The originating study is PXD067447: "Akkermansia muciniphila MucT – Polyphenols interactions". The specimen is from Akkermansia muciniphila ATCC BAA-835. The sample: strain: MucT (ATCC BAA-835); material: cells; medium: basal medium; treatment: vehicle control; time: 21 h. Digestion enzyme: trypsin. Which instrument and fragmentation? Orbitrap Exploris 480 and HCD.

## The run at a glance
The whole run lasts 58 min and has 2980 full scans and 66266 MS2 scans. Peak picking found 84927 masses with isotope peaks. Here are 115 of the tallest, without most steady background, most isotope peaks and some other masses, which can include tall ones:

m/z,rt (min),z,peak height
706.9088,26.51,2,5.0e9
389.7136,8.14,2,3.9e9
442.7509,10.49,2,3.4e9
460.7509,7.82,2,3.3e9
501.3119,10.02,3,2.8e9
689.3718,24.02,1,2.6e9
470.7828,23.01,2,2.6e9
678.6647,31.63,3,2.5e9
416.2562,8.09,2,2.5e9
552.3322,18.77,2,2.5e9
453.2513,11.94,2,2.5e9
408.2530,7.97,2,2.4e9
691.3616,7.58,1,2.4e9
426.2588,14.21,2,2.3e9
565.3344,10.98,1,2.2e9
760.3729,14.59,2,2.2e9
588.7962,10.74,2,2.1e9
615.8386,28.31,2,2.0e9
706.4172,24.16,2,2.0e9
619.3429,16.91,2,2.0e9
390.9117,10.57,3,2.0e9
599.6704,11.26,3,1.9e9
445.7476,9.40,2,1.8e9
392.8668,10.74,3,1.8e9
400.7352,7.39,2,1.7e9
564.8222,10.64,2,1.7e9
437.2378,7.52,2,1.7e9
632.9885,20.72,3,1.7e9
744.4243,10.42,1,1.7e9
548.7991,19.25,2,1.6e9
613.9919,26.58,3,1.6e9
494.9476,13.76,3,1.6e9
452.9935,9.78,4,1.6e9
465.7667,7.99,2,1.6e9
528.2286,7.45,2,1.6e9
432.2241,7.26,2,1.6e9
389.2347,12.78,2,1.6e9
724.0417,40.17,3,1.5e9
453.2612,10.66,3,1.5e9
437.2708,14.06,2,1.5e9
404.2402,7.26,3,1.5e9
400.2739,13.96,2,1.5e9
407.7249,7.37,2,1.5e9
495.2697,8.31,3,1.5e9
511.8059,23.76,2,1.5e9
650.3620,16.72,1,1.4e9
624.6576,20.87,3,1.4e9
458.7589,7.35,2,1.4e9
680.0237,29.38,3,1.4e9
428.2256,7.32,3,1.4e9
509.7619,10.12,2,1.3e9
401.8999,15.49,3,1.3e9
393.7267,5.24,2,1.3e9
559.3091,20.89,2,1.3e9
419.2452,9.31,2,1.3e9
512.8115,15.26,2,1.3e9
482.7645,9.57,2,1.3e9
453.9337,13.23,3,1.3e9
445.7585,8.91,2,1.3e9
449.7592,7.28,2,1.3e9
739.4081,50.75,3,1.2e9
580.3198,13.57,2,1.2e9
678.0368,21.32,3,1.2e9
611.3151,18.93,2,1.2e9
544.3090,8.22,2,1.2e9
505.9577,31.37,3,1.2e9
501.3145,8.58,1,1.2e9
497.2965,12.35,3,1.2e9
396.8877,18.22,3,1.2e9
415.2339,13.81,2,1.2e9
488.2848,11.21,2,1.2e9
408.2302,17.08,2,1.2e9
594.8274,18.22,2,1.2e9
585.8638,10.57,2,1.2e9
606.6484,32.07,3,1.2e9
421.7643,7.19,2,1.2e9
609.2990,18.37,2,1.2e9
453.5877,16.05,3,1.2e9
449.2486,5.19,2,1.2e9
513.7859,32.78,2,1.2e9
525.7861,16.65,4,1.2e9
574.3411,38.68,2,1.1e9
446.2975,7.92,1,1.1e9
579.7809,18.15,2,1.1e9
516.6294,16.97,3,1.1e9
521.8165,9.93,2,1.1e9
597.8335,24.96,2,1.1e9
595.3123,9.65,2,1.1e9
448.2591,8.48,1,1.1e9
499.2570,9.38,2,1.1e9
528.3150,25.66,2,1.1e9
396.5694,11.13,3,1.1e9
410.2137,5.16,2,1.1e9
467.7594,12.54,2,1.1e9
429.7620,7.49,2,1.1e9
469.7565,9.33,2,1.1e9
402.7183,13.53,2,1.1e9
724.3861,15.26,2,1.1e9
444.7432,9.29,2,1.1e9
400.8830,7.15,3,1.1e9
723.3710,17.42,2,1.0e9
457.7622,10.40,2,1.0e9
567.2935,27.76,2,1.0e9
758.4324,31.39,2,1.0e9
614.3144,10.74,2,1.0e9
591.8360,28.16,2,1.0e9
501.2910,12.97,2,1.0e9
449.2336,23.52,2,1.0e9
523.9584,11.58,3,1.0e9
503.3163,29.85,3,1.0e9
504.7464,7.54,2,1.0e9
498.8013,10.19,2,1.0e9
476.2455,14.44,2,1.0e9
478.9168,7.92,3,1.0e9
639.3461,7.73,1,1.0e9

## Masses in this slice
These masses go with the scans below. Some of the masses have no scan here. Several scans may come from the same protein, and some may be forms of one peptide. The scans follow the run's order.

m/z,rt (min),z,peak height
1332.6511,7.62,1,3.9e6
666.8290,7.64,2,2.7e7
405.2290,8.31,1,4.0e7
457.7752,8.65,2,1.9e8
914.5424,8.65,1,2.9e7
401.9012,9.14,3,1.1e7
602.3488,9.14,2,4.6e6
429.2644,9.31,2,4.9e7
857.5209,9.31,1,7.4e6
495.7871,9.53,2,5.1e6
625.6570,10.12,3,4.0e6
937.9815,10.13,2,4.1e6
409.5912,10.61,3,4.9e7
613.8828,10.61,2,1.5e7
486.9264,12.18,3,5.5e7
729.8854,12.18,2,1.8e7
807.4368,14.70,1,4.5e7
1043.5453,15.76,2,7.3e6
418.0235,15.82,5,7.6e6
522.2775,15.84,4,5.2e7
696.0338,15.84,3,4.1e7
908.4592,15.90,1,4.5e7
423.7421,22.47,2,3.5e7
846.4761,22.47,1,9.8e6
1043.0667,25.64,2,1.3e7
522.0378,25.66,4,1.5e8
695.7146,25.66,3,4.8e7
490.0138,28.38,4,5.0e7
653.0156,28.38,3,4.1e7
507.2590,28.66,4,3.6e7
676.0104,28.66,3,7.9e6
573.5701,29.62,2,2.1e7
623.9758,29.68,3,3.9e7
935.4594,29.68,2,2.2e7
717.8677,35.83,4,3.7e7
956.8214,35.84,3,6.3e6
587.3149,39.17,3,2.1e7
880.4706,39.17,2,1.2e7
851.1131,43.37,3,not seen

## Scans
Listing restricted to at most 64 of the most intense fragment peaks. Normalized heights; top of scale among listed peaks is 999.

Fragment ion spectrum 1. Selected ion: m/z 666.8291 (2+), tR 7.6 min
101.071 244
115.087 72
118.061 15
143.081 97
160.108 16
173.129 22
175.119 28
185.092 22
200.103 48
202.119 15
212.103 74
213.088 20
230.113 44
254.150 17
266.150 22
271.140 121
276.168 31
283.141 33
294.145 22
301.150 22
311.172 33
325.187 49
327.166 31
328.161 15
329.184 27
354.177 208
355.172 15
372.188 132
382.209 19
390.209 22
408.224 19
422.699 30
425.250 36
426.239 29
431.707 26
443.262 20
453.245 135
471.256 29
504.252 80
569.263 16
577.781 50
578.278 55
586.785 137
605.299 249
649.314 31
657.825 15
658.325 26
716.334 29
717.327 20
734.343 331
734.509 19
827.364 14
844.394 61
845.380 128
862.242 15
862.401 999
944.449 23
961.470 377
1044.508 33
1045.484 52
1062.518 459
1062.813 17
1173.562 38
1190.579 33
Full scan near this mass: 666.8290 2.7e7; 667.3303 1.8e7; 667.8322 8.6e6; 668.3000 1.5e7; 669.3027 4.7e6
Candidate: AAQTVQETNNTR
Estimated confidence: firm
Close rivals: none
Protein: Outer membrane chaperone Skp (OmpH) (Amuc_0405, B2UND1)
Annotation: [(101.071, "Imm-Q"), (115.087, "a2"), (143.081, "b2"), (175.119, "y1"), (200.103, "int(AQ)"), (202.119, "int(QT-CO)"), (212.103, "int(QT-H2O)"), (230.113, "int(QT)"), (271.140, "b3"), (276.168, "y2"), (283.141, "int(AQT-H2O)"), (301.150, "int(AQT)"), (311.172, "int(QTV-H2O)"), (329.184, "int(QTV)"), (354.177, "b4-H2O"), (372.188, "b4"), (390.209, "y3"), (422.699, "y7-H2O^2+"), (431.707, "y7^2+"), (443.262, "a5"), (453.245, "b5-H2O"), (471.256, "b5"), (504.252, "y4"), (586.785, "y10-H2O^2+"), (605.299, "y5"), (657.825, "parent-H2O^2+"), (716.334, "y6-H2O"), (734.343, "y6"), (844.394, "y7-H2O"), (845.380, "y7-NH3"), (862.401, "y7"), (944.449, "y8-NH3"), (961.470, "y8"), (1044.508, "y9-H2O"), (1045.484, "y9-NH3"), (1062.518, "y9"), (1190.579, "y10")]

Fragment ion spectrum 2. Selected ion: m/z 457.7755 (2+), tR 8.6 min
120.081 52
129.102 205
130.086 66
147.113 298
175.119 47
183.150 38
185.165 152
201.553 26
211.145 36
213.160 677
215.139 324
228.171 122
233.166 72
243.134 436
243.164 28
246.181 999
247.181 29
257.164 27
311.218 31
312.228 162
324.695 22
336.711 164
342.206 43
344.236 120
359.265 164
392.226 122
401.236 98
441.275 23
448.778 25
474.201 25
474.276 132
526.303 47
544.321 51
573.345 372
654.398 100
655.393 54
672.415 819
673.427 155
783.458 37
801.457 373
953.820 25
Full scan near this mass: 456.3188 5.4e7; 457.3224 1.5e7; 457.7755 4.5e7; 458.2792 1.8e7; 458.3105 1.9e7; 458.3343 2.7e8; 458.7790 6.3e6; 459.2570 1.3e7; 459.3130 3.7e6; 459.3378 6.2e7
Candidate: IEVVNRGK
Estimated confidence: firm
Close rivals: none
Protein: Large ribosomal subunit protein bL19 (rplS, B2UM93)
Annotation: [(129.102, "y1-H2O"), (130.086, "y1-NH3"), (147.113, "y1"), (215.139, "a2"), (243.134, "b2"), (336.711, "y6^2+"), (342.206, "b3"), (392.226, "y7-H2O^2+"), (401.236, "y7^2+"), (441.275, "b4"), (474.276, "y4"), (573.345, "y5"), (655.393, "y6-NH3"), (672.415, "y6"), (783.458, "y7-H2O"), (801.457, "y7")]

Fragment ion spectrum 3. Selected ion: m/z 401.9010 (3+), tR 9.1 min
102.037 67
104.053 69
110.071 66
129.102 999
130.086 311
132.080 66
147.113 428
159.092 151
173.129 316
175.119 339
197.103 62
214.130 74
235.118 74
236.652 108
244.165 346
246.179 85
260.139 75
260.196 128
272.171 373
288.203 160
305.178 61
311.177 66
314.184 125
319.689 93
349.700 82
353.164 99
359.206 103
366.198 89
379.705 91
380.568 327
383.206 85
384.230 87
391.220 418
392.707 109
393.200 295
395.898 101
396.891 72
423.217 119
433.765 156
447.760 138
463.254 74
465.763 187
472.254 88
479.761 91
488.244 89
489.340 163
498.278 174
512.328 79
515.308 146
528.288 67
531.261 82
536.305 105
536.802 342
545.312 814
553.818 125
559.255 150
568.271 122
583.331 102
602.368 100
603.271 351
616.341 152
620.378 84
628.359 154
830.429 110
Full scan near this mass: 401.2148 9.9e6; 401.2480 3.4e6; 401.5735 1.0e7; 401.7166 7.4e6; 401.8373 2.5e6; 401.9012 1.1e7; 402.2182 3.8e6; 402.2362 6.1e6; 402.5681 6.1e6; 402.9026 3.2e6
Candidate: GRIGKDAM(ox)IVK
Estimated confidence: firm
Close rivals: none
Protein: Large ribosomal subunit protein bL19 (rplS, B2UM93)
Annotation: [(104.053, "Imm-M"), (129.102, "y1-H2O"), (130.086, "y1-NH3"), (147.113, "y1"), (197.103, "b2-NH3"), (214.130, "b2"), (246.179, "y2"), (305.178, "b6-H2O^2+"), (314.184, "b6^2+"), (349.700, "b7^2+"), (380.568, "parent-CH4SO^3+"), (384.230, "b4"), (395.898, "parent-H2O^3+"), (423.217, "b8^2+"), (479.761, "b9^2+"), (512.328, "b5")]

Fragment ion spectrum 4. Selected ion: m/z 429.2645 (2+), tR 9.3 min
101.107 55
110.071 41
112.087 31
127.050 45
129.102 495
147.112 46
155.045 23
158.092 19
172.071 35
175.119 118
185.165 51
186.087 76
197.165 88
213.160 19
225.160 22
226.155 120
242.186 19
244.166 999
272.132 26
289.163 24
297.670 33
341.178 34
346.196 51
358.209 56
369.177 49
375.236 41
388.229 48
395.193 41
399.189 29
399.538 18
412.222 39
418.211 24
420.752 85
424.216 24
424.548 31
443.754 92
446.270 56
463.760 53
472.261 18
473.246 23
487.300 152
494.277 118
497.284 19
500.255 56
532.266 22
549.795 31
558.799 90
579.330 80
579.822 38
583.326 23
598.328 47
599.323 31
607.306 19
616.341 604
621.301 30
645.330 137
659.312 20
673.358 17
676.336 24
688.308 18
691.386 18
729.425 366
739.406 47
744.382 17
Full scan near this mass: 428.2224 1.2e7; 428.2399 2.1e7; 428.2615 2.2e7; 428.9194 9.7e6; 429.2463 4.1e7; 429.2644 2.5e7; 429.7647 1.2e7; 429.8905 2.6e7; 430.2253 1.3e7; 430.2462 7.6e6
Candidate: KIEVVNR
Estimated confidence: firm
Close rivals: none
Protein: Large ribosomal subunit protein bL19 (rplS, B2UM93)
Annotation: [(101.107, "a1"), (112.087, "Imm-R-NH3"), (158.092, "y1-NH3"), (175.119, "y1"), (225.160, "b2-NH3"), (242.186, "b2"), (272.132, "y2-NH3"), (289.163, "y2"), (388.229, "y3"), (420.752, "parent-NH3^2+"), (487.300, "y4"), (598.328, "y5-H2O"), (616.341, "y5"), (729.425, "y6")]

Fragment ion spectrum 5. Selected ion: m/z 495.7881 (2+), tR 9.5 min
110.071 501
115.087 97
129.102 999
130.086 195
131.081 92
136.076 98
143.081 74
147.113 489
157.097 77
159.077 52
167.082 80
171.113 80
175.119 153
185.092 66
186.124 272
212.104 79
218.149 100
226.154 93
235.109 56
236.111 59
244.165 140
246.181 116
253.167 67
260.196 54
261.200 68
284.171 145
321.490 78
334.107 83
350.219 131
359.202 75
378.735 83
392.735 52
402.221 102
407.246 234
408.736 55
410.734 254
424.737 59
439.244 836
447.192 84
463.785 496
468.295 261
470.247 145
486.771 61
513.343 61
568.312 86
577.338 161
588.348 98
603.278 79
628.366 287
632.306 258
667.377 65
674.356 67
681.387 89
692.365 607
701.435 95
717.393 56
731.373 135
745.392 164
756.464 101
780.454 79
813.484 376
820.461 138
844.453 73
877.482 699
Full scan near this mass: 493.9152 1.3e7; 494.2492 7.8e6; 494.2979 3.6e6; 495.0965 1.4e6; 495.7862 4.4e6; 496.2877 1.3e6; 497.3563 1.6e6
Compared with scan 3, this peptide measures about 213.12 Da lighter. Shared peaks include scan 3's y1 and y2. Moved by the same mass: that scan's b4 to 171.113 (b2 here).
Candidate: IGKDAM(ox)IVK
Estimated confidence: firm
Close rivals: none
Protein: Large ribosomal subunit protein bL19 (rplS, B2UM93)
Annotation: [(129.102, "y1-H2O"), (130.086, "y1-NH3"), (147.113, "y1"), (171.113, "b2"), (246.181, "y2"), (334.107, "int(DAM(ox))"), (378.735, "y7-CH4SO^2+"), (402.221, "y7-NH3^2+"), (407.246, "y8-CH4SO^2+"), (410.734, "y7^2+"), (439.244, "y8^2+"), (447.192, "int(DAM(ox)I)"), (463.785, "parent-CH4SO^2+"), (513.343, "y5-CH4SO"), (568.312, "b6-CH4SO"), (577.338, "y5"), (628.366, "y6-CH4SO"), (632.306, "b6"), (674.356, "y6-H2O"), (692.365, "y6"), (717.393, "a7"), (745.392, "b7"), (756.464, "y7-CH4SO"), (813.484, "y8-CH4SO"), (820.461, "y7"), (844.453, "b8"), (877.482, "y8")]

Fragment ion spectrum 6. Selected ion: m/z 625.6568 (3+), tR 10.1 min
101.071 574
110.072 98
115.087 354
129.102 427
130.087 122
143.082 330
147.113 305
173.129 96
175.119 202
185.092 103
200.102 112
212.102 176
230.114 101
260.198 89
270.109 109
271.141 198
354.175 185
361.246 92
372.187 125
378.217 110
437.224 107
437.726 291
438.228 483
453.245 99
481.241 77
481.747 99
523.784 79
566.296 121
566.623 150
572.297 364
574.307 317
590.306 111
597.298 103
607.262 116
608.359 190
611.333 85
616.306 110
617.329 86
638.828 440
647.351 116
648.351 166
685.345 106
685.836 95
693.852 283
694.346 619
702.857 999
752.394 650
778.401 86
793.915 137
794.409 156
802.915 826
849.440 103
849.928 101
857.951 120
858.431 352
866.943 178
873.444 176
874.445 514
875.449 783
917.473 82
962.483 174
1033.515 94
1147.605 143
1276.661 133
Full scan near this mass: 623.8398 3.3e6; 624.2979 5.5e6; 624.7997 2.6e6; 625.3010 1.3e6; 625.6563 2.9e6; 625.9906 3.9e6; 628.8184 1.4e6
Against scan 1, the neutral mass is about 542.30 Da heavier. The peaks in common include scan 1's b2, b3 and b4. Shifted by that mass, divided by the ion's charge: scan 1's y5 to 1147.605 (y10 here), y6 to 1276.661 (y11 here), y7^2+ to 702.857 (y12^2+ here).
Candidate: AAQTVQETNNTRAETIK
Estimated confidence: firm
Close rivals: none
Protein: Outer membrane chaperone Skp (OmpH) (Amuc_0405, B2UND1)
Annotation: [(101.071, "Imm-Q"), (115.087, "a2"), (129.102, "y1-H2O"), (130.087, "y1-NH3"), (143.082, "b2"), (147.113, "y1"), (200.102, "int(AQ)"), (212.102, "int(QT-H2O)"), (230.114, "int(QT)"), (260.198, "y2"), (271.141, "b3"), (354.175, "b4-H2O"), (361.246, "y3"), (372.187, "b4"), (453.245, "b5-H2O"), (523.784, "y9^2+"), (574.307, "y10^2+"), (638.828, "y11^2+"), (693.852, "y12-H2O^2+"), (694.346, "y12-NH3^2+"), (702.857, "y12^2+"), (752.394, "y13^2+"), (793.915, "y14-H2O^2+"), (794.409, "y14-NH3^2+"), (802.915, "y14^2+"), (858.431, "y15-NH3^2+"), (866.943, "y15^2+"), (1147.605, "y10"), (1276.661, "y11")]

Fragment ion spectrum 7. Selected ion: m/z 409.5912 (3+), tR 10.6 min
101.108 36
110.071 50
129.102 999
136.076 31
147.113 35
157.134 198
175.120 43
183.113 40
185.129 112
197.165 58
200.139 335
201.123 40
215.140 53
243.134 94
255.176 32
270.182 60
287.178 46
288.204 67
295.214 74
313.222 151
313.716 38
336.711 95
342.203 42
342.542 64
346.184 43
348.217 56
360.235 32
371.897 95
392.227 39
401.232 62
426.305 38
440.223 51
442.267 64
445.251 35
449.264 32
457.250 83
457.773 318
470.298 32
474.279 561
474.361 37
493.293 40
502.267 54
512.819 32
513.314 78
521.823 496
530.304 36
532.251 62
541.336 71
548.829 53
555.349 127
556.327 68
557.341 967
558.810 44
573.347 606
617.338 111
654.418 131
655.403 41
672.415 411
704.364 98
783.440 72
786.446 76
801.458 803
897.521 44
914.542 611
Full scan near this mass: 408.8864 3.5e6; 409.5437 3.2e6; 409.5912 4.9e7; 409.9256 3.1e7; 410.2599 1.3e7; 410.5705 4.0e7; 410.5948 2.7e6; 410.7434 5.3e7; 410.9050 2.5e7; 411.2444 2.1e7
Against scan 2, this peptide measures about 312.22 Da heavier. The peaks in common include scan 2's y1, y4, y5, y6, y6^2+, y7 and y7^2+. Shifted by that mass: scan 2's b2 to 555.349 (b5 here), b3 to 654.418 (b6 here).
Candidate: IAKIEVVNRGK
Estimated confidence: firm
Close rivals: none
Protein: Large ribosomal subunit protein bL19 (rplS, B2UM93)
Annotation: [(101.108, "Imm-K"), (129.102, "y1-H2O"), (147.113, "y1"), (157.134, "a2"), (185.129, "b2"), (200.139, "int(AK)"), (215.140, "int(IE-CO)"), (243.134, "int(IE)"), (287.178, "y5^2+"), (295.214, "b3-H2O"), (313.222, "b3"), (336.711, "y6^2+"), (342.203, "int(IEV)"), (348.217, "y9^3+"), (360.235, "y3"), (371.897, "y10^3+"), (392.227, "y7-H2O^2+"), (401.232, "y7^2+"), (426.305, "b4"), (442.267, "int(AKIE)"), (449.264, "y8-NH3^2+"), (457.250, "y4-NH3"), (457.773, "y8^2+"), (470.298, "int(KIEV)"), (474.279, "y4"), (512.819, "y9-H2O^2+"), (513.314, "y9-NH3^2+"), (521.823, "y9^2+"), (548.829, "y10-NH3^2+"), (555.349, "b5"), (557.341, "y10^2+"), (573.347, "y5"), (654.418, "b6"), (672.415, "y6"), (783.440, "y7-H2O"), (801.458, "y7"), (897.521, "y8-NH3"), (914.542, "y8")]

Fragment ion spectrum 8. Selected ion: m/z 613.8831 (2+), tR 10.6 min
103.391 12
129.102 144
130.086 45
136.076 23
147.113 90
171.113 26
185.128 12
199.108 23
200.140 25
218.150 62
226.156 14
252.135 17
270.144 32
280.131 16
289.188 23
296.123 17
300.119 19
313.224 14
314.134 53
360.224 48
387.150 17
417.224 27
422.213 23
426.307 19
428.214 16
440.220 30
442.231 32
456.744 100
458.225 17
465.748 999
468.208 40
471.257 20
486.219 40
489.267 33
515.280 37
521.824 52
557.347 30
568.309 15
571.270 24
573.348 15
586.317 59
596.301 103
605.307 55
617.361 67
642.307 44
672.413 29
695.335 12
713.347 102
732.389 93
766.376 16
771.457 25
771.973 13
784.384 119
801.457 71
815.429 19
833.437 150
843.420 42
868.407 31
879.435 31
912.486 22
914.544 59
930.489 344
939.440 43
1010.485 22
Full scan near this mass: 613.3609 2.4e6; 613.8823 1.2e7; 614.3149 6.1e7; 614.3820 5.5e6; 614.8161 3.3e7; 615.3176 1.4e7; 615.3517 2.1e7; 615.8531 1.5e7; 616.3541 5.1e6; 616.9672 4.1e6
Same neutral mass as scan 7, in a different charge state and at about the same time. Shared peaks include scan 7's b4, y1, y5, y6, y7, y8, y9^2+ and y10^2+.
Candidate: IAKIEVVNRGK
Estimated confidence: good
Close rivals: none
Protein: Large ribosomal subunit protein bL19 (rplS, B2UM93)
Annotation: [(129.102, "y1-H2O"), (130.086, "y1-NH3"), (147.113, "y1"), (185.128, "b2"), (313.224, "b3"), (426.307, "b4"), (521.824, "y9^2+"), (557.347, "y10^2+"), (573.348, "y5"), (672.413, "y6"), (801.457, "y7"), (914.544, "y8")]

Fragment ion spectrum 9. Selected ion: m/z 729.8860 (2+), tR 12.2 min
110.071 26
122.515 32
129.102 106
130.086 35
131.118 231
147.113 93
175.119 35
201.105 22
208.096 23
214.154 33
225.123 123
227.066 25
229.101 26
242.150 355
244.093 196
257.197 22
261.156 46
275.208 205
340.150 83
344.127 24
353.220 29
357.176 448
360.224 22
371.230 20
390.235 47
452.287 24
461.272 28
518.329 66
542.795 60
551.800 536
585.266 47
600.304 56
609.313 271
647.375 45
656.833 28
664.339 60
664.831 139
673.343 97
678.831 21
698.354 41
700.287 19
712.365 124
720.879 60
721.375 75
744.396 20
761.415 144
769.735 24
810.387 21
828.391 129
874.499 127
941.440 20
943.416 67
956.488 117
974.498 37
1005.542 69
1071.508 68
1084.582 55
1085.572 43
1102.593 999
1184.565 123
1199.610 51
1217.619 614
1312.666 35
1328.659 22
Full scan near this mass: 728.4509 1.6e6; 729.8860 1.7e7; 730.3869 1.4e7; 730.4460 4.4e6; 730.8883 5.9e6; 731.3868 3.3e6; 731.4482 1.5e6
Candidate: LQDPMLNEKDKK
Estimated confidence: firm
Close rivals: none
Protein: Outer membrane chaperone Skp (OmpH) (Amuc_0405, B2UND1)
Annotation: [(129.102, "y1-H2O"), (130.086, "y1-NH3"), (147.113, "y1"), (201.105, "int(PM-CO)"), (214.154, "a2"), (225.123, "b2-NH3"), (229.101, "int(PM)"), (242.150, "b2"), (244.093, "int(QD)"), (257.197, "y2-H2O"), (275.208, "y2"), (340.150, "b3-NH3"), (344.127, "int(DPM)"), (357.176, "b3"), (390.235, "y3"), (518.329, "y4"), (542.795, "y9-H2O^2+"), (551.800, "y9^2+"), (585.266, "b5"), (600.304, "y10-H2O^2+"), (609.313, "y10^2+"), (647.375, "y5"), (656.833, "b11^2+"), (664.339, "y11-H2O^2+"), (664.831, "y11-NH3^2+"), (673.343, "y11^2+"), (698.354, "b6"), (720.879, "parent-H2O^2+"), (721.375, "parent-NH3^2+"), (744.396, "y6-NH3"), (761.415, "y6"), (874.499, "y7"), (941.440, "b8"), (1005.542, "y8"), (1084.582, "y9-H2O"), (1085.572, "y9-NH3"), (1102.593, "y9"), (1184.565, "b10"), (1199.610, "y10-H2O"), (1217.619, "y10"), (1312.666, "b11"), (1328.659, "y11-NH3")]

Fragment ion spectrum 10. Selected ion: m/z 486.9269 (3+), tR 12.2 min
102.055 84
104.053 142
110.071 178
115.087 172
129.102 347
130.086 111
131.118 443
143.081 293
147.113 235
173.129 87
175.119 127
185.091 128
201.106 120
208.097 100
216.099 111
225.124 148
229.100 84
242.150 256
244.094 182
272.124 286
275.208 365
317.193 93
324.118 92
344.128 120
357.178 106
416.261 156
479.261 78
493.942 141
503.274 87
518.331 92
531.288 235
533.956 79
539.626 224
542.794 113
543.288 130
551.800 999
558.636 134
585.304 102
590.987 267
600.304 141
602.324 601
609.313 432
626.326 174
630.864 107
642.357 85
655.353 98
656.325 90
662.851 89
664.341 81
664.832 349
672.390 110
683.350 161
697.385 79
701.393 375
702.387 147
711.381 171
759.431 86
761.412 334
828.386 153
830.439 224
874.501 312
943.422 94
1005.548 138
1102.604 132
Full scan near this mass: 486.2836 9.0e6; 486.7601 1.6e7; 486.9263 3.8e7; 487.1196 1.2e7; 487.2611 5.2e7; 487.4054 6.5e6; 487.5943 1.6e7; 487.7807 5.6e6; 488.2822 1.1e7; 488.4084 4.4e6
The same neutral mass as scan 9, at another charge and at about the same time. Recurring here: that scan's y2, y4, y6, y7, y8, y9, y9^2+ and y10^2+.
Candidate: LQDPMLNEKDKK
Estimated confidence: firm
Close rivals: none
Protein: Outer membrane chaperone Skp (OmpH) (Amuc_0405, B2UND1)
Annotation: [(102.055, "Imm-E"), (104.053, "Imm-M"), (129.102, "y1-H2O"), (130.086, "y1-NH3"), (147.113, "y1"), (225.124, "b2-NH3"), (242.150, "b2"), (275.208, "y2"), (344.128, "int(DPM)"), (357.178, "b3"), (503.274, "y8^2+"), (518.331, "y4"), (542.794, "y9-H2O^2+"), (543.288, "y9-NH3^2+"), (551.800, "y9^2+"), (600.304, "y10-H2O^2+"), (609.313, "y10^2+"), (664.341, "y11-H2O^2+"), (664.832, "y11-NH3^2+"), (761.412, "y6"), (874.501, "y7"), (1005.548, "y8"), (1102.604, "y9")]
Further peaks fit a co-eluting peptide: AAEVADVAAR/2 at m/z 486.76, with b2 143.081, y1 175.119, b3 272.124, y3 317.193, y4 416.261, y5 531.288, y6 602.324, b7 656.325, y7 701.393, y8 830.439

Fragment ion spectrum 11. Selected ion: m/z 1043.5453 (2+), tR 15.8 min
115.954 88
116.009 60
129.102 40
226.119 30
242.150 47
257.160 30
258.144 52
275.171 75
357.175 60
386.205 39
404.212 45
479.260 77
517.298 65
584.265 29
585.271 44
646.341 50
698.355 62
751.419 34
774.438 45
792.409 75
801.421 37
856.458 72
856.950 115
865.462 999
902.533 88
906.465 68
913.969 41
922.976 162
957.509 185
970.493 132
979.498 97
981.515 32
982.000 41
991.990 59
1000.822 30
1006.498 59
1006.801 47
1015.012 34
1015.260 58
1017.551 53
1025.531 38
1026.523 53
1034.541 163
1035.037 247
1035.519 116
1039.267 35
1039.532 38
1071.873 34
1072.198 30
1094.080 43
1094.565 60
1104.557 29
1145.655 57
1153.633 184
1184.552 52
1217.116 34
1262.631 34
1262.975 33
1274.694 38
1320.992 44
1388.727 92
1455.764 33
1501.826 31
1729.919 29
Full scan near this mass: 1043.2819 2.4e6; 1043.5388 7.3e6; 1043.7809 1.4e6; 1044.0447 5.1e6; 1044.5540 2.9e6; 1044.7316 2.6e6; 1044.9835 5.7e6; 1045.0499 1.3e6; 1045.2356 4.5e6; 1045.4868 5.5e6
Compared with scan 10, this peptide measures about 627.32 Da heavier. Shared peaks include scan 10's b2 and b3. Moved by the same mass: that scan's y1 to 774.438 (y6 here), y2 to 902.533 (y7 here), y4 to 1145.655 (y9 here), y7 to 1501.826 (y12 here), y9 to 1729.919 (y14 here).
Candidate: LQDPMLNEKDKKELEQK
Estimated confidence: firm
Close rivals: none
Protein: Outer membrane chaperone Skp (OmpH) (Amuc_0405, B2UND1)
Annotation: [(129.102, "y1-H2O"), (242.150, "b2"), (257.160, "y2-H2O"), (258.144, "y2-NH3"), (275.171, "y2"), (357.175, "b3"), (386.205, "y3-H2O"), (404.212, "y3"), (517.298, "y4"), (585.271, "b5"), (646.341, "y5"), (698.355, "b6"), (751.419, "y12^2+"), (774.438, "y6"), (856.458, "y14-H2O^2+"), (856.950, "y14-NH3^2+"), (865.462, "y14^2+"), (902.533, "y7"), (906.465, "b15^2+"), (913.969, "y15-H2O^2+"), (922.976, "y15^2+"), (970.493, "b16^2+"), (1017.551, "y8"), (1034.541, "parent-H2O^2+"), (1035.037, "parent-NH3^2+"), (1145.655, "y9"), (1274.694, "y10"), (1501.826, "y12"), (1729.919, "y14")]

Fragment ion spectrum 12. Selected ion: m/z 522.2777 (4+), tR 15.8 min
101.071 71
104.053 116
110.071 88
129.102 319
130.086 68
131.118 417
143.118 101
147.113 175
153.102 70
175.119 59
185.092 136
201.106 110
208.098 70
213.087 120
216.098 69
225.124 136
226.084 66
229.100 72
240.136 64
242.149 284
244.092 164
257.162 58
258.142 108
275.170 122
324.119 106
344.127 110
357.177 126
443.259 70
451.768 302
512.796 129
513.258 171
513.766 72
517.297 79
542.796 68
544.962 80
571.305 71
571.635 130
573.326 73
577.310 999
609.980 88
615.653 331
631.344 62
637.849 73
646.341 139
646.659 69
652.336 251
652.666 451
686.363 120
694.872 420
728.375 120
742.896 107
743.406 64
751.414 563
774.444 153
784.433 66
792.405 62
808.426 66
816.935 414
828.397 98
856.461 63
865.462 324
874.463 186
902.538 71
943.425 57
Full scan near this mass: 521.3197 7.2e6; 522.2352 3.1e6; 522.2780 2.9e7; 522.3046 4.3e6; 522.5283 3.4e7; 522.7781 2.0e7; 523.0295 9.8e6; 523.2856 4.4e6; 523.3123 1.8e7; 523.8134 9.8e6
The same neutral mass as scan 11, in a different charge state and at about the same time. Shared peaks include scan 11's b3, y2, y4, y5, y6, y7, y12^2+ and y14^2+.
Candidate: LQDPMLNEKDKKELEQK
Estimated confidence: firm
Close rivals: none
Protein: Outer membrane chaperone Skp (OmpH) (Amuc_0405, B2UND1)
Annotation: [(101.071, "Imm-Q"), (104.053, "Imm-M"), (129.102, "y1-H2O"), (130.086, "y1-NH3"), (147.113, "y1"), (185.092, "int(DP-CO)"), (201.106, "int(PM-CO)"), (213.087, "int(DP)"), (216.098, "int(QD-CO)"), (225.124, "b2-NH3"), (229.100, "int(PM)"), (242.149, "b2"), (244.092, "int(QD)"), (257.162, "y2-H2O"), (258.142, "y2-NH3"), (275.170, "y2"), (344.127, "int(DPM)"), (357.177, "b3"), (443.259, "y7-NH3^2+"), (451.768, "y7^2+"), (517.297, "y4"), (544.962, "y13^3+"), (573.326, "y9^2+"), (577.310, "y14^3+"), (615.653, "y15^3+"), (637.849, "y10^2+"), (646.341, "y5"), (686.363, "y11-NH3^2+"), (694.872, "y11^2+"), (742.896, "y12-NH3^2+"), (751.414, "y12^2+"), (774.444, "y6"), (808.426, "y13-NH3^2+"), (816.935, "y13^2+"), (856.461, "y14-H2O^2+"), (865.462, "y14^2+"), (902.538, "y7")]

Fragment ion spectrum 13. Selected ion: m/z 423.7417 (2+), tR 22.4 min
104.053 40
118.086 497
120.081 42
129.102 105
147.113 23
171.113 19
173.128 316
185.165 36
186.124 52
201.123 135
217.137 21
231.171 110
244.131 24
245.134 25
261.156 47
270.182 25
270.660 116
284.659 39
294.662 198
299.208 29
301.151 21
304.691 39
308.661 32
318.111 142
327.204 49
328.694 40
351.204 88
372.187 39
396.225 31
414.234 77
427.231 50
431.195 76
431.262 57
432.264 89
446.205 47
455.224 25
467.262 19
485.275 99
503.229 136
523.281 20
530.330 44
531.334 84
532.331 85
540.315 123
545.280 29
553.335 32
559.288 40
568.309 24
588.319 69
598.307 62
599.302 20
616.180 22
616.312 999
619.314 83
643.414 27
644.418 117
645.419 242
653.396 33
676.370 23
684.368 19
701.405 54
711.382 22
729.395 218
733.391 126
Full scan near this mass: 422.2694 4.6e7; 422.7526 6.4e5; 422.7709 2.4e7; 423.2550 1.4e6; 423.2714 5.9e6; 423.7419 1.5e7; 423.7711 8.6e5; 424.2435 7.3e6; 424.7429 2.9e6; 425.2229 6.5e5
Relative to scan 5, this peptide measures about 144.09 Da lighter. Shared peaks include that scan's b2. Moved by the same mass: that scan's y7 to 676.370 (y6 here), y8 to 733.391 (y7 here).
Candidate: IGKDAMIV
Estimated confidence: firm
Close rivals: none
Protein: Large ribosomal subunit protein bL19 (rplS, B2UM93)
Annotation: [(104.053, "Imm-M"), (118.086, "y1"), (171.113, "b2"), (186.124, "int(GK)"), (217.137, "int(MI-CO)"), (231.171, "y2"), (244.131, "int(KD)"), (245.134, "int(MI)"), (299.208, "b3"), (301.151, "int(GKD)"), (308.661, "b6^2+"), (318.111, "int(DAM)"), (372.187, "int(GKDA)"), (396.225, "b4-H2O"), (414.234, "b4"), (431.195, "int(DAMI)"), (446.205, "int(KDAM)"), (467.262, "b5-H2O"), (485.275, "b5"), (588.319, "a6"), (598.307, "b6-H2O"), (616.312, "b6"), (676.370, "y6"), (701.405, "a7"), (711.382, "b7-H2O"), (729.395, "b7"), (733.391, "y7")]

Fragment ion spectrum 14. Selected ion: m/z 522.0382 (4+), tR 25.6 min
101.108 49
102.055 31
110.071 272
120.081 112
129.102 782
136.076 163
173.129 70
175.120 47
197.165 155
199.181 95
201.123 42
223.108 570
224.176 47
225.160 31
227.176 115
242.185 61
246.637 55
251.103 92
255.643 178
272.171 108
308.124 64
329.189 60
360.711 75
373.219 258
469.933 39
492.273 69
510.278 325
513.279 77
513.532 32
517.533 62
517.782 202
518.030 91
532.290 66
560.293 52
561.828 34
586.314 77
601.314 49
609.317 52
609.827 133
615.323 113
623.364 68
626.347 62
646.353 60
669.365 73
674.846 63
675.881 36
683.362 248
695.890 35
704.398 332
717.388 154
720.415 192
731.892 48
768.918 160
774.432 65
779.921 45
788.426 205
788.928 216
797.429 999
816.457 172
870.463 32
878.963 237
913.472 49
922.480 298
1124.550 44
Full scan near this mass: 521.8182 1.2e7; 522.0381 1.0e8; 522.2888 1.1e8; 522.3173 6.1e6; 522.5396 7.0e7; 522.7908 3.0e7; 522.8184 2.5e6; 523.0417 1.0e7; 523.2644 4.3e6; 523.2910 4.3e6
Candidate: KISYGEGVERVFPLHTPR
Estimated confidence: firm
Close rivals: none
Protein: Large ribosomal subunit protein bL19 (rplS, B2UM93)
Annotation: [(101.108, "a1"), (102.055, "Imm-E"), (110.071, "Imm-H"), (120.081, "Imm-F"), (136.076, "Imm-Y"), (173.129, "int(IS-CO)"), (175.120, "y1"), (201.123, "int(IS)"), (223.108, "int(SY-CO)"), (224.176, "b2-H2O"), (225.160, "b2-NH3"), (242.185, "b2"), (246.637, "y4-H2O^2+"), (251.103, "int(SY)"), (255.643, "y4^2+"), (272.171, "y2"), (308.124, "int(SYG)"), (360.711, "y6^2+"), (373.219, "y3"), (469.933, "y12^3+"), (510.278, "y4"), (517.533, "parent-H2O^4+"), (517.782, "parent-NH3^4+"), (518.030, "parent-NH3^4+ 13C"), (532.290, "int(ERVF)"), (560.293, "b10^2+"), (561.828, "y9^2+"), (586.314, "y15^3+"), (601.314, "b11-NH3^2+"), (609.827, "b11^2+"), (615.323, "y16^3+"), (623.364, "y5"), (626.347, "y10^2+"), (674.846, "b12-NH3^2+"), (675.881, "y11^2+"), (683.362, "b12^2+"), (695.890, "y12-NH3^2+"), (704.398, "y12^2+"), (720.415, "y6"), (731.892, "b13^2+"), (768.918, "y13^2+"), (779.921, "b14-NH3^2+"), (788.426, "b14^2+"), (788.928, "b14^2+ 13C"), (797.429, "y14^2+"), (878.963, "y15^2+"), (913.472, "y16-H2O^2+"), (922.480, "y16^2+")]

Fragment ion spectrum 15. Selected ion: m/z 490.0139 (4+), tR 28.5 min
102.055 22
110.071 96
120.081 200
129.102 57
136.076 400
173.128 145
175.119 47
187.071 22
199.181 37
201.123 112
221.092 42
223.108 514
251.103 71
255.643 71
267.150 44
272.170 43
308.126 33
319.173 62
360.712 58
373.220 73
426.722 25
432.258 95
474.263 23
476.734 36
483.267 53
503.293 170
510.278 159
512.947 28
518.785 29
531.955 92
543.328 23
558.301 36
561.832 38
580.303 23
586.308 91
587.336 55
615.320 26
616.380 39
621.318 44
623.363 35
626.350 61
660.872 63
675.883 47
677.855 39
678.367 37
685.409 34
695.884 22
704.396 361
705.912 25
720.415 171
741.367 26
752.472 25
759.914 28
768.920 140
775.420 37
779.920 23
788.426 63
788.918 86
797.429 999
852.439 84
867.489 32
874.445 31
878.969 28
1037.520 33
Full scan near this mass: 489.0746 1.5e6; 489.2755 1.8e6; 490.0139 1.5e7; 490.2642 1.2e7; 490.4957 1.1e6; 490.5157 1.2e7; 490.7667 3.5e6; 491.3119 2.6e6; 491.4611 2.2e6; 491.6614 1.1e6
Relative to scan 14, this peptide measures about 128.10 Da lighter. Shared peaks include scan 14's y10^2+, y11^2+, y12^2+, y13^2+, y14^2+, y15^2+, y15^3+ and y16^3+.
Candidate: ISYGEGVERVFPLHTPR
Estimated confidence: firm
Close rivals: none
Protein: Large ribosomal subunit protein bL19 (rplS, B2UM93)
Annotation: [(102.055, "Imm-E"), (110.071, "Imm-H"), (120.081, "Imm-F"), (136.076, "Imm-Y"), (173.128, "a2"), (175.119, "y1"), (187.071, "int(GE)"), (201.123, "b2"), (221.092, "int(YG)"), (223.108, "int(SY-CO)"), (251.103, "int(SY)"), (255.643, "y4^2+"), (272.170, "y2"), (308.126, "int(SYG)"), (360.712, "y6^2+"), (373.220, "y3"), (510.278, "y4"), (512.947, "y13^3+"), (531.955, "y14^3+"), (561.832, "y9^2+"), (586.308, "y15^3+"), (615.320, "y16^3+"), (623.363, "y5"), (626.350, "y10^2+"), (675.883, "y11^2+"), (695.884, "y12-NH3^2+"), (704.396, "y12^2+"), (720.415, "y6"), (759.914, "y13-H2O^2+"), (768.920, "y13^2+"), (788.426, "y14-H2O^2+"), (788.918, "y14-NH3^2+"), (797.429, "y14^2+"), (867.489, "y7"), (878.969, "y15^2+")]

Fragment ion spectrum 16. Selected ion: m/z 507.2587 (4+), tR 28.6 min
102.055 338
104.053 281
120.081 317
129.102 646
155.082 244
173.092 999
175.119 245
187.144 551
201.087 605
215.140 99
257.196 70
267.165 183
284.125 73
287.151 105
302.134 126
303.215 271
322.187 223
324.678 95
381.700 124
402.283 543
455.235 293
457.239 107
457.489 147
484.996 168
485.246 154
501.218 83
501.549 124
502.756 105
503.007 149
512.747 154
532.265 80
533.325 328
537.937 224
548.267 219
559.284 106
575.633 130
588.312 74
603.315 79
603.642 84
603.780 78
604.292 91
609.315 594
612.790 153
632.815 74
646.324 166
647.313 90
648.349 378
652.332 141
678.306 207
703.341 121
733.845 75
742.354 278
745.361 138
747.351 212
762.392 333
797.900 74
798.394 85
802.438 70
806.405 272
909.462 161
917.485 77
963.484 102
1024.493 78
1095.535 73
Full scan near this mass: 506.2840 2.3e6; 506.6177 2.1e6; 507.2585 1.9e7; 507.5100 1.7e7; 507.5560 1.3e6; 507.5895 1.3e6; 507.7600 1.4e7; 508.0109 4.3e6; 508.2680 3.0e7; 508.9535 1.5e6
Candidate: AETIKKMEADFNDMVKR
Estimated confidence: firm
Close rivals: none
Protein: Outer membrane chaperone Skp (OmpH) (Amuc_0405, B2UND1)
Annotation: [(102.055, "Imm-E"), (104.053, "Imm-M"), (120.081, "Imm-F"), (173.092, "a2"), (175.119, "y1"), (187.144, "int(TI-CO)"), (201.087, "b2"), (215.140, "int(TI)"), (257.196, "int(KK)"), (267.165, "y4^2+"), (284.125, "b3-H2O"), (302.134, "b3"), (303.215, "y2"), (324.678, "y5^2+"), (381.700, "y6^2+"), (402.283, "y3"), (455.235, "y7^2+"), (457.239, "b8-H2O^2+"), (502.756, "parent-H2O^4+"), (503.007, "parent-NH3^4+"), (512.747, "y8^2+"), (533.325, "y4"), (537.937, "y13^3+"), (548.267, "y9^2+"), (559.284, "b10^2+"), (575.633, "y14^3+"), (603.780, "y10-H2O^2+"), (609.315, "y15^3+"), (612.790, "y10^2+"), (632.815, "b11^2+"), (648.349, "y5"), (652.332, "y16^3+"), (678.306, "y11^2+"), (733.845, "y12-NH3^2+"), (742.354, "y12^2+"), (745.361, "y6-NH3"), (747.351, "b13^2+"), (762.392, "y6"), (806.405, "y13^2+"), (909.462, "y7"), (1024.493, "y8"), (1095.535, "y9")]

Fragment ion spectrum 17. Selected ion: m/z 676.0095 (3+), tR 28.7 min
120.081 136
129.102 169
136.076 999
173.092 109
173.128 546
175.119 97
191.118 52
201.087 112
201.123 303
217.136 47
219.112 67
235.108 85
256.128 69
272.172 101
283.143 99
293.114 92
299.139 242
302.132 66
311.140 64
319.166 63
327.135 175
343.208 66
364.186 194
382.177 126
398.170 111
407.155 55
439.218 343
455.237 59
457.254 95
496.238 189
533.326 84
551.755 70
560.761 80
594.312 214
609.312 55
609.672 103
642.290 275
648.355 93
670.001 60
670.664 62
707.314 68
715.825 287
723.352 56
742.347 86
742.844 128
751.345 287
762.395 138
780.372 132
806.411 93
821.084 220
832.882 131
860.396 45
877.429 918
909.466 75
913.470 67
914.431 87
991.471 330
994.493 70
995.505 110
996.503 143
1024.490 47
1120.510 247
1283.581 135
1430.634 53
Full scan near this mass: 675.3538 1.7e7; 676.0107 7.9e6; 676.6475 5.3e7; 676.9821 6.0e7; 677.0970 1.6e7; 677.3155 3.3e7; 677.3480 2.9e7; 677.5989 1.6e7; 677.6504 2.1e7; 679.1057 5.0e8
The same neutral mass as scan 16, at another charge and at about the same time. The peaks in common include that scan's y5, y6, y7, y7^2+, y8, y12^2+, y13^2+ and y15^3+.
Candidate: AETIKKMEADFNDMVKR
Estimated confidence: good
Close rivals: none
Protein: Outer membrane chaperone Skp (OmpH) (Amuc_0405, B2UND1)
Annotation: [(120.081, "Imm-F"), (173.092, "a2"), (175.119, "y1"), (201.087, "b2"), (302.132, "b3"), (455.237, "y7^2+"), (533.326, "y4"), (609.312, "y15^3+"), (648.355, "y5"), (670.001, "parent-H2O^3+"), (742.347, "y12^2+"), (742.844, "y12^2+ 13C"), (762.395, "y6"), (806.411, "y13^2+"), (909.466, "y7"), (913.470, "y15^2+"), (1024.490, "y8")]
Further peaks fit a co-eluting peptide: SLYYAFYENPGEHNAPR/3 at m/z 676.65, with b2 201.123, y2 272.172, y3 343.208, b3 364.186, y4 457.254, y5 594.312, y6 723.352, y7 780.372, y8 877.429, y9 991.471, y10 1120.510, y11 1283.581

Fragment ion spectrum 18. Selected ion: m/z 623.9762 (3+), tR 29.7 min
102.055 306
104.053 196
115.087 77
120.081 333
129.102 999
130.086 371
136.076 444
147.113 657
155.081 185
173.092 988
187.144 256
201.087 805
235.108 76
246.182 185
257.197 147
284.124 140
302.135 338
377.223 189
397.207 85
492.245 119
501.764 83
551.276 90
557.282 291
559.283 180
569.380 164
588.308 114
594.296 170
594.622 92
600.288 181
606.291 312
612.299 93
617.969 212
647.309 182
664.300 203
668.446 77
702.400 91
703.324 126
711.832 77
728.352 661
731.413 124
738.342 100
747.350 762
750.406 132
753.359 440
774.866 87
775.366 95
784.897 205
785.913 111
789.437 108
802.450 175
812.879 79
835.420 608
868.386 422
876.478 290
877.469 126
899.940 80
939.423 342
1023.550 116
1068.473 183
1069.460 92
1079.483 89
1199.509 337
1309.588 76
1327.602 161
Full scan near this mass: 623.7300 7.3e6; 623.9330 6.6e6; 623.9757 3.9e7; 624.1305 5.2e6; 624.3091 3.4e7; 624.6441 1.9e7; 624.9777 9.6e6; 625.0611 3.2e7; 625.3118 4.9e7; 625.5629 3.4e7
Against scan 16, this peptide measures about 156.10 Da lighter. The peaks in common include scan 16's b2, b3, b10^2+ and b13^2+. Moved by the same mass: that scan's y2 to 147.113 (y1 here), y3 to 246.182 (y2 here), y4 to 377.223 (y3 here), y5 to 492.245 (y4 here), y6 to 606.291 (y5 here).
Candidate: AETIKKMEADFNDMVK
Estimated confidence: firm
Close rivals: none
Protein: Outer membrane chaperone Skp (OmpH) (Amuc_0405, B2UND1)
Annotation: [(102.055, "Imm-E"), (104.053, "Imm-M"), (120.081, "Imm-F"), (129.102, "y1-H2O"), (130.086, "y1-NH3"), (147.113, "y1"), (173.092, "a2"), (201.087, "b2"), (246.182, "y2"), (257.197, "int(KK)"), (284.124, "b3-H2O"), (302.135, "b3"), (377.223, "y3"), (397.207, "b4-H2O"), (492.245, "y4"), (501.764, "b9^2+"), (557.282, "y14^3+"), (559.283, "b10^2+"), (606.291, "y5"), (617.969, "parent-H2O^3+"), (664.300, "y11^2+"), (728.352, "y12^2+"), (738.342, "b13-H2O^2+"), (747.350, "b13^2+"), (753.359, "y6"), (784.897, "y13^2+"), (802.450, "b7"), (812.879, "b14^2+"), (835.420, "y14^2+"), (868.386, "y7"), (899.940, "y15^2+"), (939.423, "y8"), (1068.473, "y9"), (1199.509, "y10"), (1309.588, "y11-H2O"), (1327.602, "y11")]

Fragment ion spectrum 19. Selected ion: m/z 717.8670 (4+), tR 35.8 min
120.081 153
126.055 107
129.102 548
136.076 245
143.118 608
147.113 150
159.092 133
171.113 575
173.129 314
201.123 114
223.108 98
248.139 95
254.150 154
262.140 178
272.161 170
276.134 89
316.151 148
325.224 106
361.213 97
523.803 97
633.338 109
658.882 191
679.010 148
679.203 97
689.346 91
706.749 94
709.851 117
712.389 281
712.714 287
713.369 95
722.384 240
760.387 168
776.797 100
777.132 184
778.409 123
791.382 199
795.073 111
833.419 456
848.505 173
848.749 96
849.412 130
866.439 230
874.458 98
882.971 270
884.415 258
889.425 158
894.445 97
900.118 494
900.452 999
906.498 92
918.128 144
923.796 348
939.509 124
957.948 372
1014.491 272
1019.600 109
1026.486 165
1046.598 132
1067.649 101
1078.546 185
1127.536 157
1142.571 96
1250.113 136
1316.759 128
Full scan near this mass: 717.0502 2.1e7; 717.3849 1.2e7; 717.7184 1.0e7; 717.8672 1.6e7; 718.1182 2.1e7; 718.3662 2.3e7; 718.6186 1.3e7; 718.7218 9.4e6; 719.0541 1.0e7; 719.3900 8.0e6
Candidate: VATVDVQKLFADYYKTHEAQAEVDK
Estimated confidence: firm
Close rivals: none
Protein: Outer membrane chaperone Skp (OmpH) (Amuc_0405, B2UND1)
Annotation: [(120.081, "Imm-F"), (129.102, "y1-H2O"), (136.076, "Imm-Y"), (143.118, "a2"), (147.113, "y1"), (171.113, "b2"), (173.129, "int(TV-CO)"), (201.123, "int(TV)"), (254.150, "b3-H2O"), (262.140, "y2"), (272.161, "b3"), (316.151, "int(TVD)"), (361.213, "y3"), (689.346, "y6"), (709.851, "y12^2+"), (760.387, "y7"), (791.382, "y13^2+"), (795.073, "y20^3+"), (833.419, "y21^3+"), (866.439, "y22^3+"), (884.415, "y15^2+"), (889.425, "y8"), (900.118, "y23^3+"), (900.452, "y23^3+ 13C"), (923.796, "y24^3+"), (957.948, "y16^2+"), (1014.491, "y17^2+"), (1026.486, "y9"), (1078.546, "y18^2+"), (1127.536, "y10"), (1142.571, "y19^2+")]

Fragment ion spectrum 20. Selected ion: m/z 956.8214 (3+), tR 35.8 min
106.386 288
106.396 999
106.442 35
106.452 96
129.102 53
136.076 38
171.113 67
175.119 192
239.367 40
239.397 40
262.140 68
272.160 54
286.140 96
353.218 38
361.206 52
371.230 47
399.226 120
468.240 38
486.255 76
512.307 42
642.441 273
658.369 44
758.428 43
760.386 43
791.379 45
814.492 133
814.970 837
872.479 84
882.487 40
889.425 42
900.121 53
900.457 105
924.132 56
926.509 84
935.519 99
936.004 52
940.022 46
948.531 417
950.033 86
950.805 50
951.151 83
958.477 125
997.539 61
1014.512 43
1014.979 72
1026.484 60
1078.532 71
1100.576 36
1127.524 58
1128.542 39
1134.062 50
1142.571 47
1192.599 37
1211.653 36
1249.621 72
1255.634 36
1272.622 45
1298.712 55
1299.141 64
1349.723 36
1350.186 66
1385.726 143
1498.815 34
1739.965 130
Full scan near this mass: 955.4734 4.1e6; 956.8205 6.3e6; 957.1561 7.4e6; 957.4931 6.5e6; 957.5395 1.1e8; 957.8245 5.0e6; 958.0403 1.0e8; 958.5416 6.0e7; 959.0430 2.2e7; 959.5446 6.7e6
Same neutral mass as scan 19, in a different charge state and at about the same time. Recurring here: scan 19's y7, y8, y9, y10, y13^2+, y18^2+, y19^2+ and y23^3+.
Candidate: VATVDVQKLFADYYKTHEAQAEVDK
Estimated confidence: firm
Close rivals: none
Protein: Outer membrane chaperone Skp (OmpH) (Amuc_0405, B2UND1)
Annotation: [(129.102, "y1-H2O"), (136.076, "Imm-Y"), (171.113, "b2"), (262.140, "y2"), (272.160, "b3"), (353.218, "b4-H2O"), (361.206, "y3"), (371.230, "b4"), (468.240, "b5-H2O"), (486.255, "b5"), (760.386, "y7"), (791.379, "y13^2+"), (889.425, "y8"), (900.121, "y23^3+"), (900.457, "y23^3+ 13C"), (950.805, "parent-H2O^3+"), (951.151, "parent-NH3^3+"), (1026.484, "y9"), (1078.532, "y18^2+"), (1127.524, "y10"), (1134.062, "y19-NH3^2+"), (1142.571, "y19^2+"), (1249.621, "y21^2+"), (1255.634, "y11"), (1299.141, "y22^2+")]
Further peaks fit a co-eluting peptide: AVDIISSTLAEGDRVVIR/2 at m/z 957.54, with y1 175.119, b3 286.140, b4 399.226, b5 512.307, y5 642.441, y7 814.492, b11 1100.576

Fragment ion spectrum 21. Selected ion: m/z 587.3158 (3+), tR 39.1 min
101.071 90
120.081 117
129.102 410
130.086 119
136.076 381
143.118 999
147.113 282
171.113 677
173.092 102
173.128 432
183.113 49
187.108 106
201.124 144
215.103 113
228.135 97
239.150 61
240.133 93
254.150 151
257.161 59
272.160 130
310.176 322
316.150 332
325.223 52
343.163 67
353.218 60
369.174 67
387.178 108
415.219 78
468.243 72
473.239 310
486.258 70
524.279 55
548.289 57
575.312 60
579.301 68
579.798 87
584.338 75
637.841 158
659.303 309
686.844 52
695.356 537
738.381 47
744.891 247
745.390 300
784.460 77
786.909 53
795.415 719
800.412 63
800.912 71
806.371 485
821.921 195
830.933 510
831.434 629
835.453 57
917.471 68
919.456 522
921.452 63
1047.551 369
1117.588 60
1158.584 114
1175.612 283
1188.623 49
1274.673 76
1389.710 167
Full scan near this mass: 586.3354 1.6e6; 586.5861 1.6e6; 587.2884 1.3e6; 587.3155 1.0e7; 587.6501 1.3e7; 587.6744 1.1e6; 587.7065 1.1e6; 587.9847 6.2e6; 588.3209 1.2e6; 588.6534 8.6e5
Relative to scan 19, this peptide measures about 1108.51 Da lighter. The peaks in common include scan 19's b2, b3 and y1. Shifted by that mass, divided by the ion's charge: that scan's y18^2+ to 524.279 (y8^2+ here).
Candidate: VATVDVQKLFADYYK
Estimated confidence: firm
Close rivals: none
Protein: Outer membrane chaperone Skp (OmpH) (Amuc_0405, B2UND1)
Annotation: [(101.071, "Imm-Q"), (120.081, "Imm-F"), (129.102, "y1-H2O"), (130.086, "y1-NH3"), (136.076, "Imm-Y"), (143.118, "a2"), (147.113, "y1"), (171.113, "b2"), (173.092, "int(AT)"), (173.128, "int(TV-CO)"), (183.113, "int(TV-H2O)"), (187.108, "int(VD-CO)"), (201.124, "int(TV)"), (215.103, "int(VD)"), (228.135, "int(VQ)"), (254.150, "b3-H2O"), (257.161, "int(QK)"), (272.160, "b3"), (310.176, "y2"), (316.150, "int(TVD)"), (343.163, "int(DVQ)"), (353.218, "b4-H2O"), (415.219, "int(TVDV)"), (468.243, "b5-H2O"), (473.239, "y3"), (486.258, "b5"), (524.279, "y8^2+"), (579.301, "y9-H2O^2+"), (579.798, "y9-NH3^2+"), (637.841, "y10^2+"), (659.303, "y5"), (686.844, "y11-NH3^2+"), (695.356, "y11^2+"), (744.891, "y12^2+"), (745.390, "y12^2+ 13C"), (795.415, "y13^2+"), (806.371, "y6"), (821.921, "y14-H2O^2+"), (830.933, "y14^2+"), (831.434, "y14^2+ 13C"), (919.456, "y7"), (1047.551, "y8"), (1158.584, "y9-NH3"), (1175.612, "y9"), (1274.673, "y10"), (1389.710, "y11")]

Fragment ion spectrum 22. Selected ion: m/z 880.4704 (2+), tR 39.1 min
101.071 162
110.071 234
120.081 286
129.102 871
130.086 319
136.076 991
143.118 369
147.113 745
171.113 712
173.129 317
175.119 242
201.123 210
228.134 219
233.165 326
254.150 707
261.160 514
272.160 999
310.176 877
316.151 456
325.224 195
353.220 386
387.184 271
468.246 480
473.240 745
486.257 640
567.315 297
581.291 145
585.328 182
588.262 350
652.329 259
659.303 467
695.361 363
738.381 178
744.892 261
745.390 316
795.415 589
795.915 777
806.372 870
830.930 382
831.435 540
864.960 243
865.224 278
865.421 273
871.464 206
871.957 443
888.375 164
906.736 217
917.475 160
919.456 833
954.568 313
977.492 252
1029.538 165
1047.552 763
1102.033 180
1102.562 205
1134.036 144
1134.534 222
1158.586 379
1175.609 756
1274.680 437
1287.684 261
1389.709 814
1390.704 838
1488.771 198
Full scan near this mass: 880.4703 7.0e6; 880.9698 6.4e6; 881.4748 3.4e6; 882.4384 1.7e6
The same neutral mass as scan 21, in a different charge state and at about the same time. The peaks in common include scan 21's y8, y9, y10, y11, y11^2+, y12^2+, y13^2+ and y14^2+.
Candidate: VATVDVQKLFADYYK
Estimated confidence: firm
Close rivals: none
Protein: Outer membrane chaperone Skp (OmpH) (Amuc_0405, B2UND1)
Annotation: [(101.071, "Imm-Q"), (120.081, "Imm-F"), (129.102, "y1-H2O"), (130.086, "y1-NH3"), (136.076, "Imm-Y"), (143.118, "a2"), (147.113, "y1"), (171.113, "b2"), (173.129, "int(TV-CO)"), (201.123, "int(TV)"), (228.134, "int(VQ)"), (233.165, "int(LF-CO)"), (254.150, "b3-H2O"), (261.160, "int(LF)"), (272.160, "b3"), (310.176, "y2"), (316.151, "int(TVD)"), (353.220, "b4-H2O"), (468.246, "b5-H2O"), (473.240, "y3"), (486.257, "b5"), (567.315, "b6-H2O"), (585.328, "b6"), (588.262, "y4"), (659.303, "y5"), (695.361, "y11^2+"), (744.892, "y12^2+"), (745.390, "y12^2+ 13C"), (795.415, "y13^2+"), (795.915, "y13^2+ 13C"), (806.372, "y6"), (830.930, "y14^2+"), (831.435, "y14^2+ 13C"), (871.464, "parent-H2O^2+"), (871.957, "parent-NH3^2+"), (919.456, "y7"), (954.568, "b9"), (1029.538, "y8-H2O"), (1047.552, "y8"), (1158.586, "y9-NH3"), (1175.609, "y9"), (1274.680, "y10"), (1287.684, "b12"), (1389.709, "y11"), (1390.704, "y11 13C"), (1488.771, "y12")]

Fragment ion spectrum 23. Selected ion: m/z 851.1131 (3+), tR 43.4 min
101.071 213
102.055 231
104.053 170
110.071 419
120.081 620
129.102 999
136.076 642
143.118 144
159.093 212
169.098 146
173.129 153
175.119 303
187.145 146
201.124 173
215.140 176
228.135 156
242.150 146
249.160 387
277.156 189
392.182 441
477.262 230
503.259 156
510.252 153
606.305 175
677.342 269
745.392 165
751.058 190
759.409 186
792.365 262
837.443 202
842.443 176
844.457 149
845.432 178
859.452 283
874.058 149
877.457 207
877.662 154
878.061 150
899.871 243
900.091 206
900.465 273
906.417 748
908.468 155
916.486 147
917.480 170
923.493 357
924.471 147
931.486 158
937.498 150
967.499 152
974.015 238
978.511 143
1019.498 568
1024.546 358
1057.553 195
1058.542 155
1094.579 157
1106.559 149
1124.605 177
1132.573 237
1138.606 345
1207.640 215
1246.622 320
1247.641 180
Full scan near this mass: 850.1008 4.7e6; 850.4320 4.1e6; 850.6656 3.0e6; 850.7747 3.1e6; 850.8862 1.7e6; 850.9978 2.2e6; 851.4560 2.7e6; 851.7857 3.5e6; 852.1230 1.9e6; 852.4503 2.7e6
Candidate: no confident match

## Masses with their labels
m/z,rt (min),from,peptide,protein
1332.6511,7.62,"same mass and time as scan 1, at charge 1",AAQTVQETNNTR,Outer membrane chaperone Skp (OmpH) (B2UND1)
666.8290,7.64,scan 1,AAQTVQETNNTR,Outer membrane chaperone Skp (OmpH) (B2UND1)
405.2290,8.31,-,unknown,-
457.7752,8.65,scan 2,IEVVNRGK,rplS
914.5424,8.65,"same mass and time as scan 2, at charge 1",IEVVNRGK,rplS
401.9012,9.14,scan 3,GRIGKDAM(ox)IVK,rplS
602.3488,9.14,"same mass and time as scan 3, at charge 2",GRIGKDAM(ox)IVK,rplS
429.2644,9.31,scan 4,KIEVVNR,rplS
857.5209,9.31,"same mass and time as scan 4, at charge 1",KIEVVNR,rplS
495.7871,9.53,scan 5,IGKDAM(ox)IVK,rplS
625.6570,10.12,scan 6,AAQTVQETNNTRAETIK,Outer membrane chaperone Skp (OmpH) (B2UND1)
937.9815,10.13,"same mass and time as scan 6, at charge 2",AAQTVQETNNTRAETIK,Outer membrane chaperone Skp (OmpH) (B2UND1)
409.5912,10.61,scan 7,IAKIEVVNRGK,rplS
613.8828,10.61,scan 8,IAKIEVVNRGK,rplS
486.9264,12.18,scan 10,LQDPMLNEKDKK,Outer membrane chaperone Skp (OmpH) (B2UND1)
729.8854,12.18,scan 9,LQDPMLNEKDKK,Outer membrane chaperone Skp (OmpH) (B2UND1)
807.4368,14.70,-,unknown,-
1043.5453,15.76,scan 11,LQDPMLNEKDKKELEQK,Outer membrane chaperone Skp (OmpH) (B2UND1)
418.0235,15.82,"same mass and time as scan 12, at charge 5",LQDPMLNEKDKKELEQK,Outer membrane chaperone Skp (OmpH) (B2UND1)
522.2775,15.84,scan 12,LQDPMLNEKDKKELEQK,Outer membrane chaperone Skp (OmpH) (B2UND1)
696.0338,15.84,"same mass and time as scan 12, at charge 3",LQDPMLNEKDKKELEQK,Outer membrane chaperone Skp (OmpH) (B2UND1)
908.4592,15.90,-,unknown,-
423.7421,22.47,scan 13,IGKDAMIV,rplS
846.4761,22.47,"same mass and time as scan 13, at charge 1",IGKDAMIV,rplS
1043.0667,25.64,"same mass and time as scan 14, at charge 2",KISYGEGVERVFPLHTPR,rplS
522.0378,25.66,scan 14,KISYGEGVERVFPLHTPR,rplS
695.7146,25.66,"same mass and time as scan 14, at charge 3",KISYGEGVERVFPLHTPR,rplS
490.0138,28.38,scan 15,ISYGEGVERVFPLHTPR,rplS
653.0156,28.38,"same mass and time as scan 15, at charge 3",ISYGEGVERVFPLHTPR,rplS
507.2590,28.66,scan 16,AETIKKMEADFNDMVKR,Outer membrane chaperone Skp (OmpH) (B2UND1)
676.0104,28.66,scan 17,AETIKKMEADFNDMVKR,Outer membrane chaperone Skp (OmpH) (B2UND1)
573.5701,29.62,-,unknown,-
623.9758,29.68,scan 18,AETIKKMEADFNDMVK,Outer membrane chaperone Skp (OmpH) (B2UND1)
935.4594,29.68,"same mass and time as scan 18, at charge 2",AETIKKMEADFNDMVK,Outer membrane chaperone Skp (OmpH) (B2UND1)
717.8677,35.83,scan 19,VATVDVQKLFADYYKTHEAQAEVDK,Outer membrane chaperone Skp (OmpH) (B2UND1)
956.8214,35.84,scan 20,VATVDVQKLFADYYKTHEAQAEVDK,Outer membrane chaperone Skp (OmpH) (B2UND1)
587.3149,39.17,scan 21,VATVDVQKLFADYYK,Outer membrane chaperone Skp (OmpH) (B2UND1)
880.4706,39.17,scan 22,VATVDVQKLFADYYK,Outer membrane chaperone Skp (OmpH) (B2UND1)
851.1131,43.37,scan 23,unknown,-

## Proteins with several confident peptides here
- Scans 1, 6, 9, 10, 11, 12, 16, 17, 18, 19, 20, 21 and 22: 8 peptides of Outer membrane chaperone Skp (OmpH) (Amuc_0405, B2UND1). These scans cover residues 26-96 of its 211 residues.
- Scans 2, 3, 4, 5, 7, 8, 13, 14 and 15: 8 peptides of Large ribosomal subunit protein bL19 (rplS, B2UM93). These scans cover residues 62-90 and 101-111 of its 115 residues.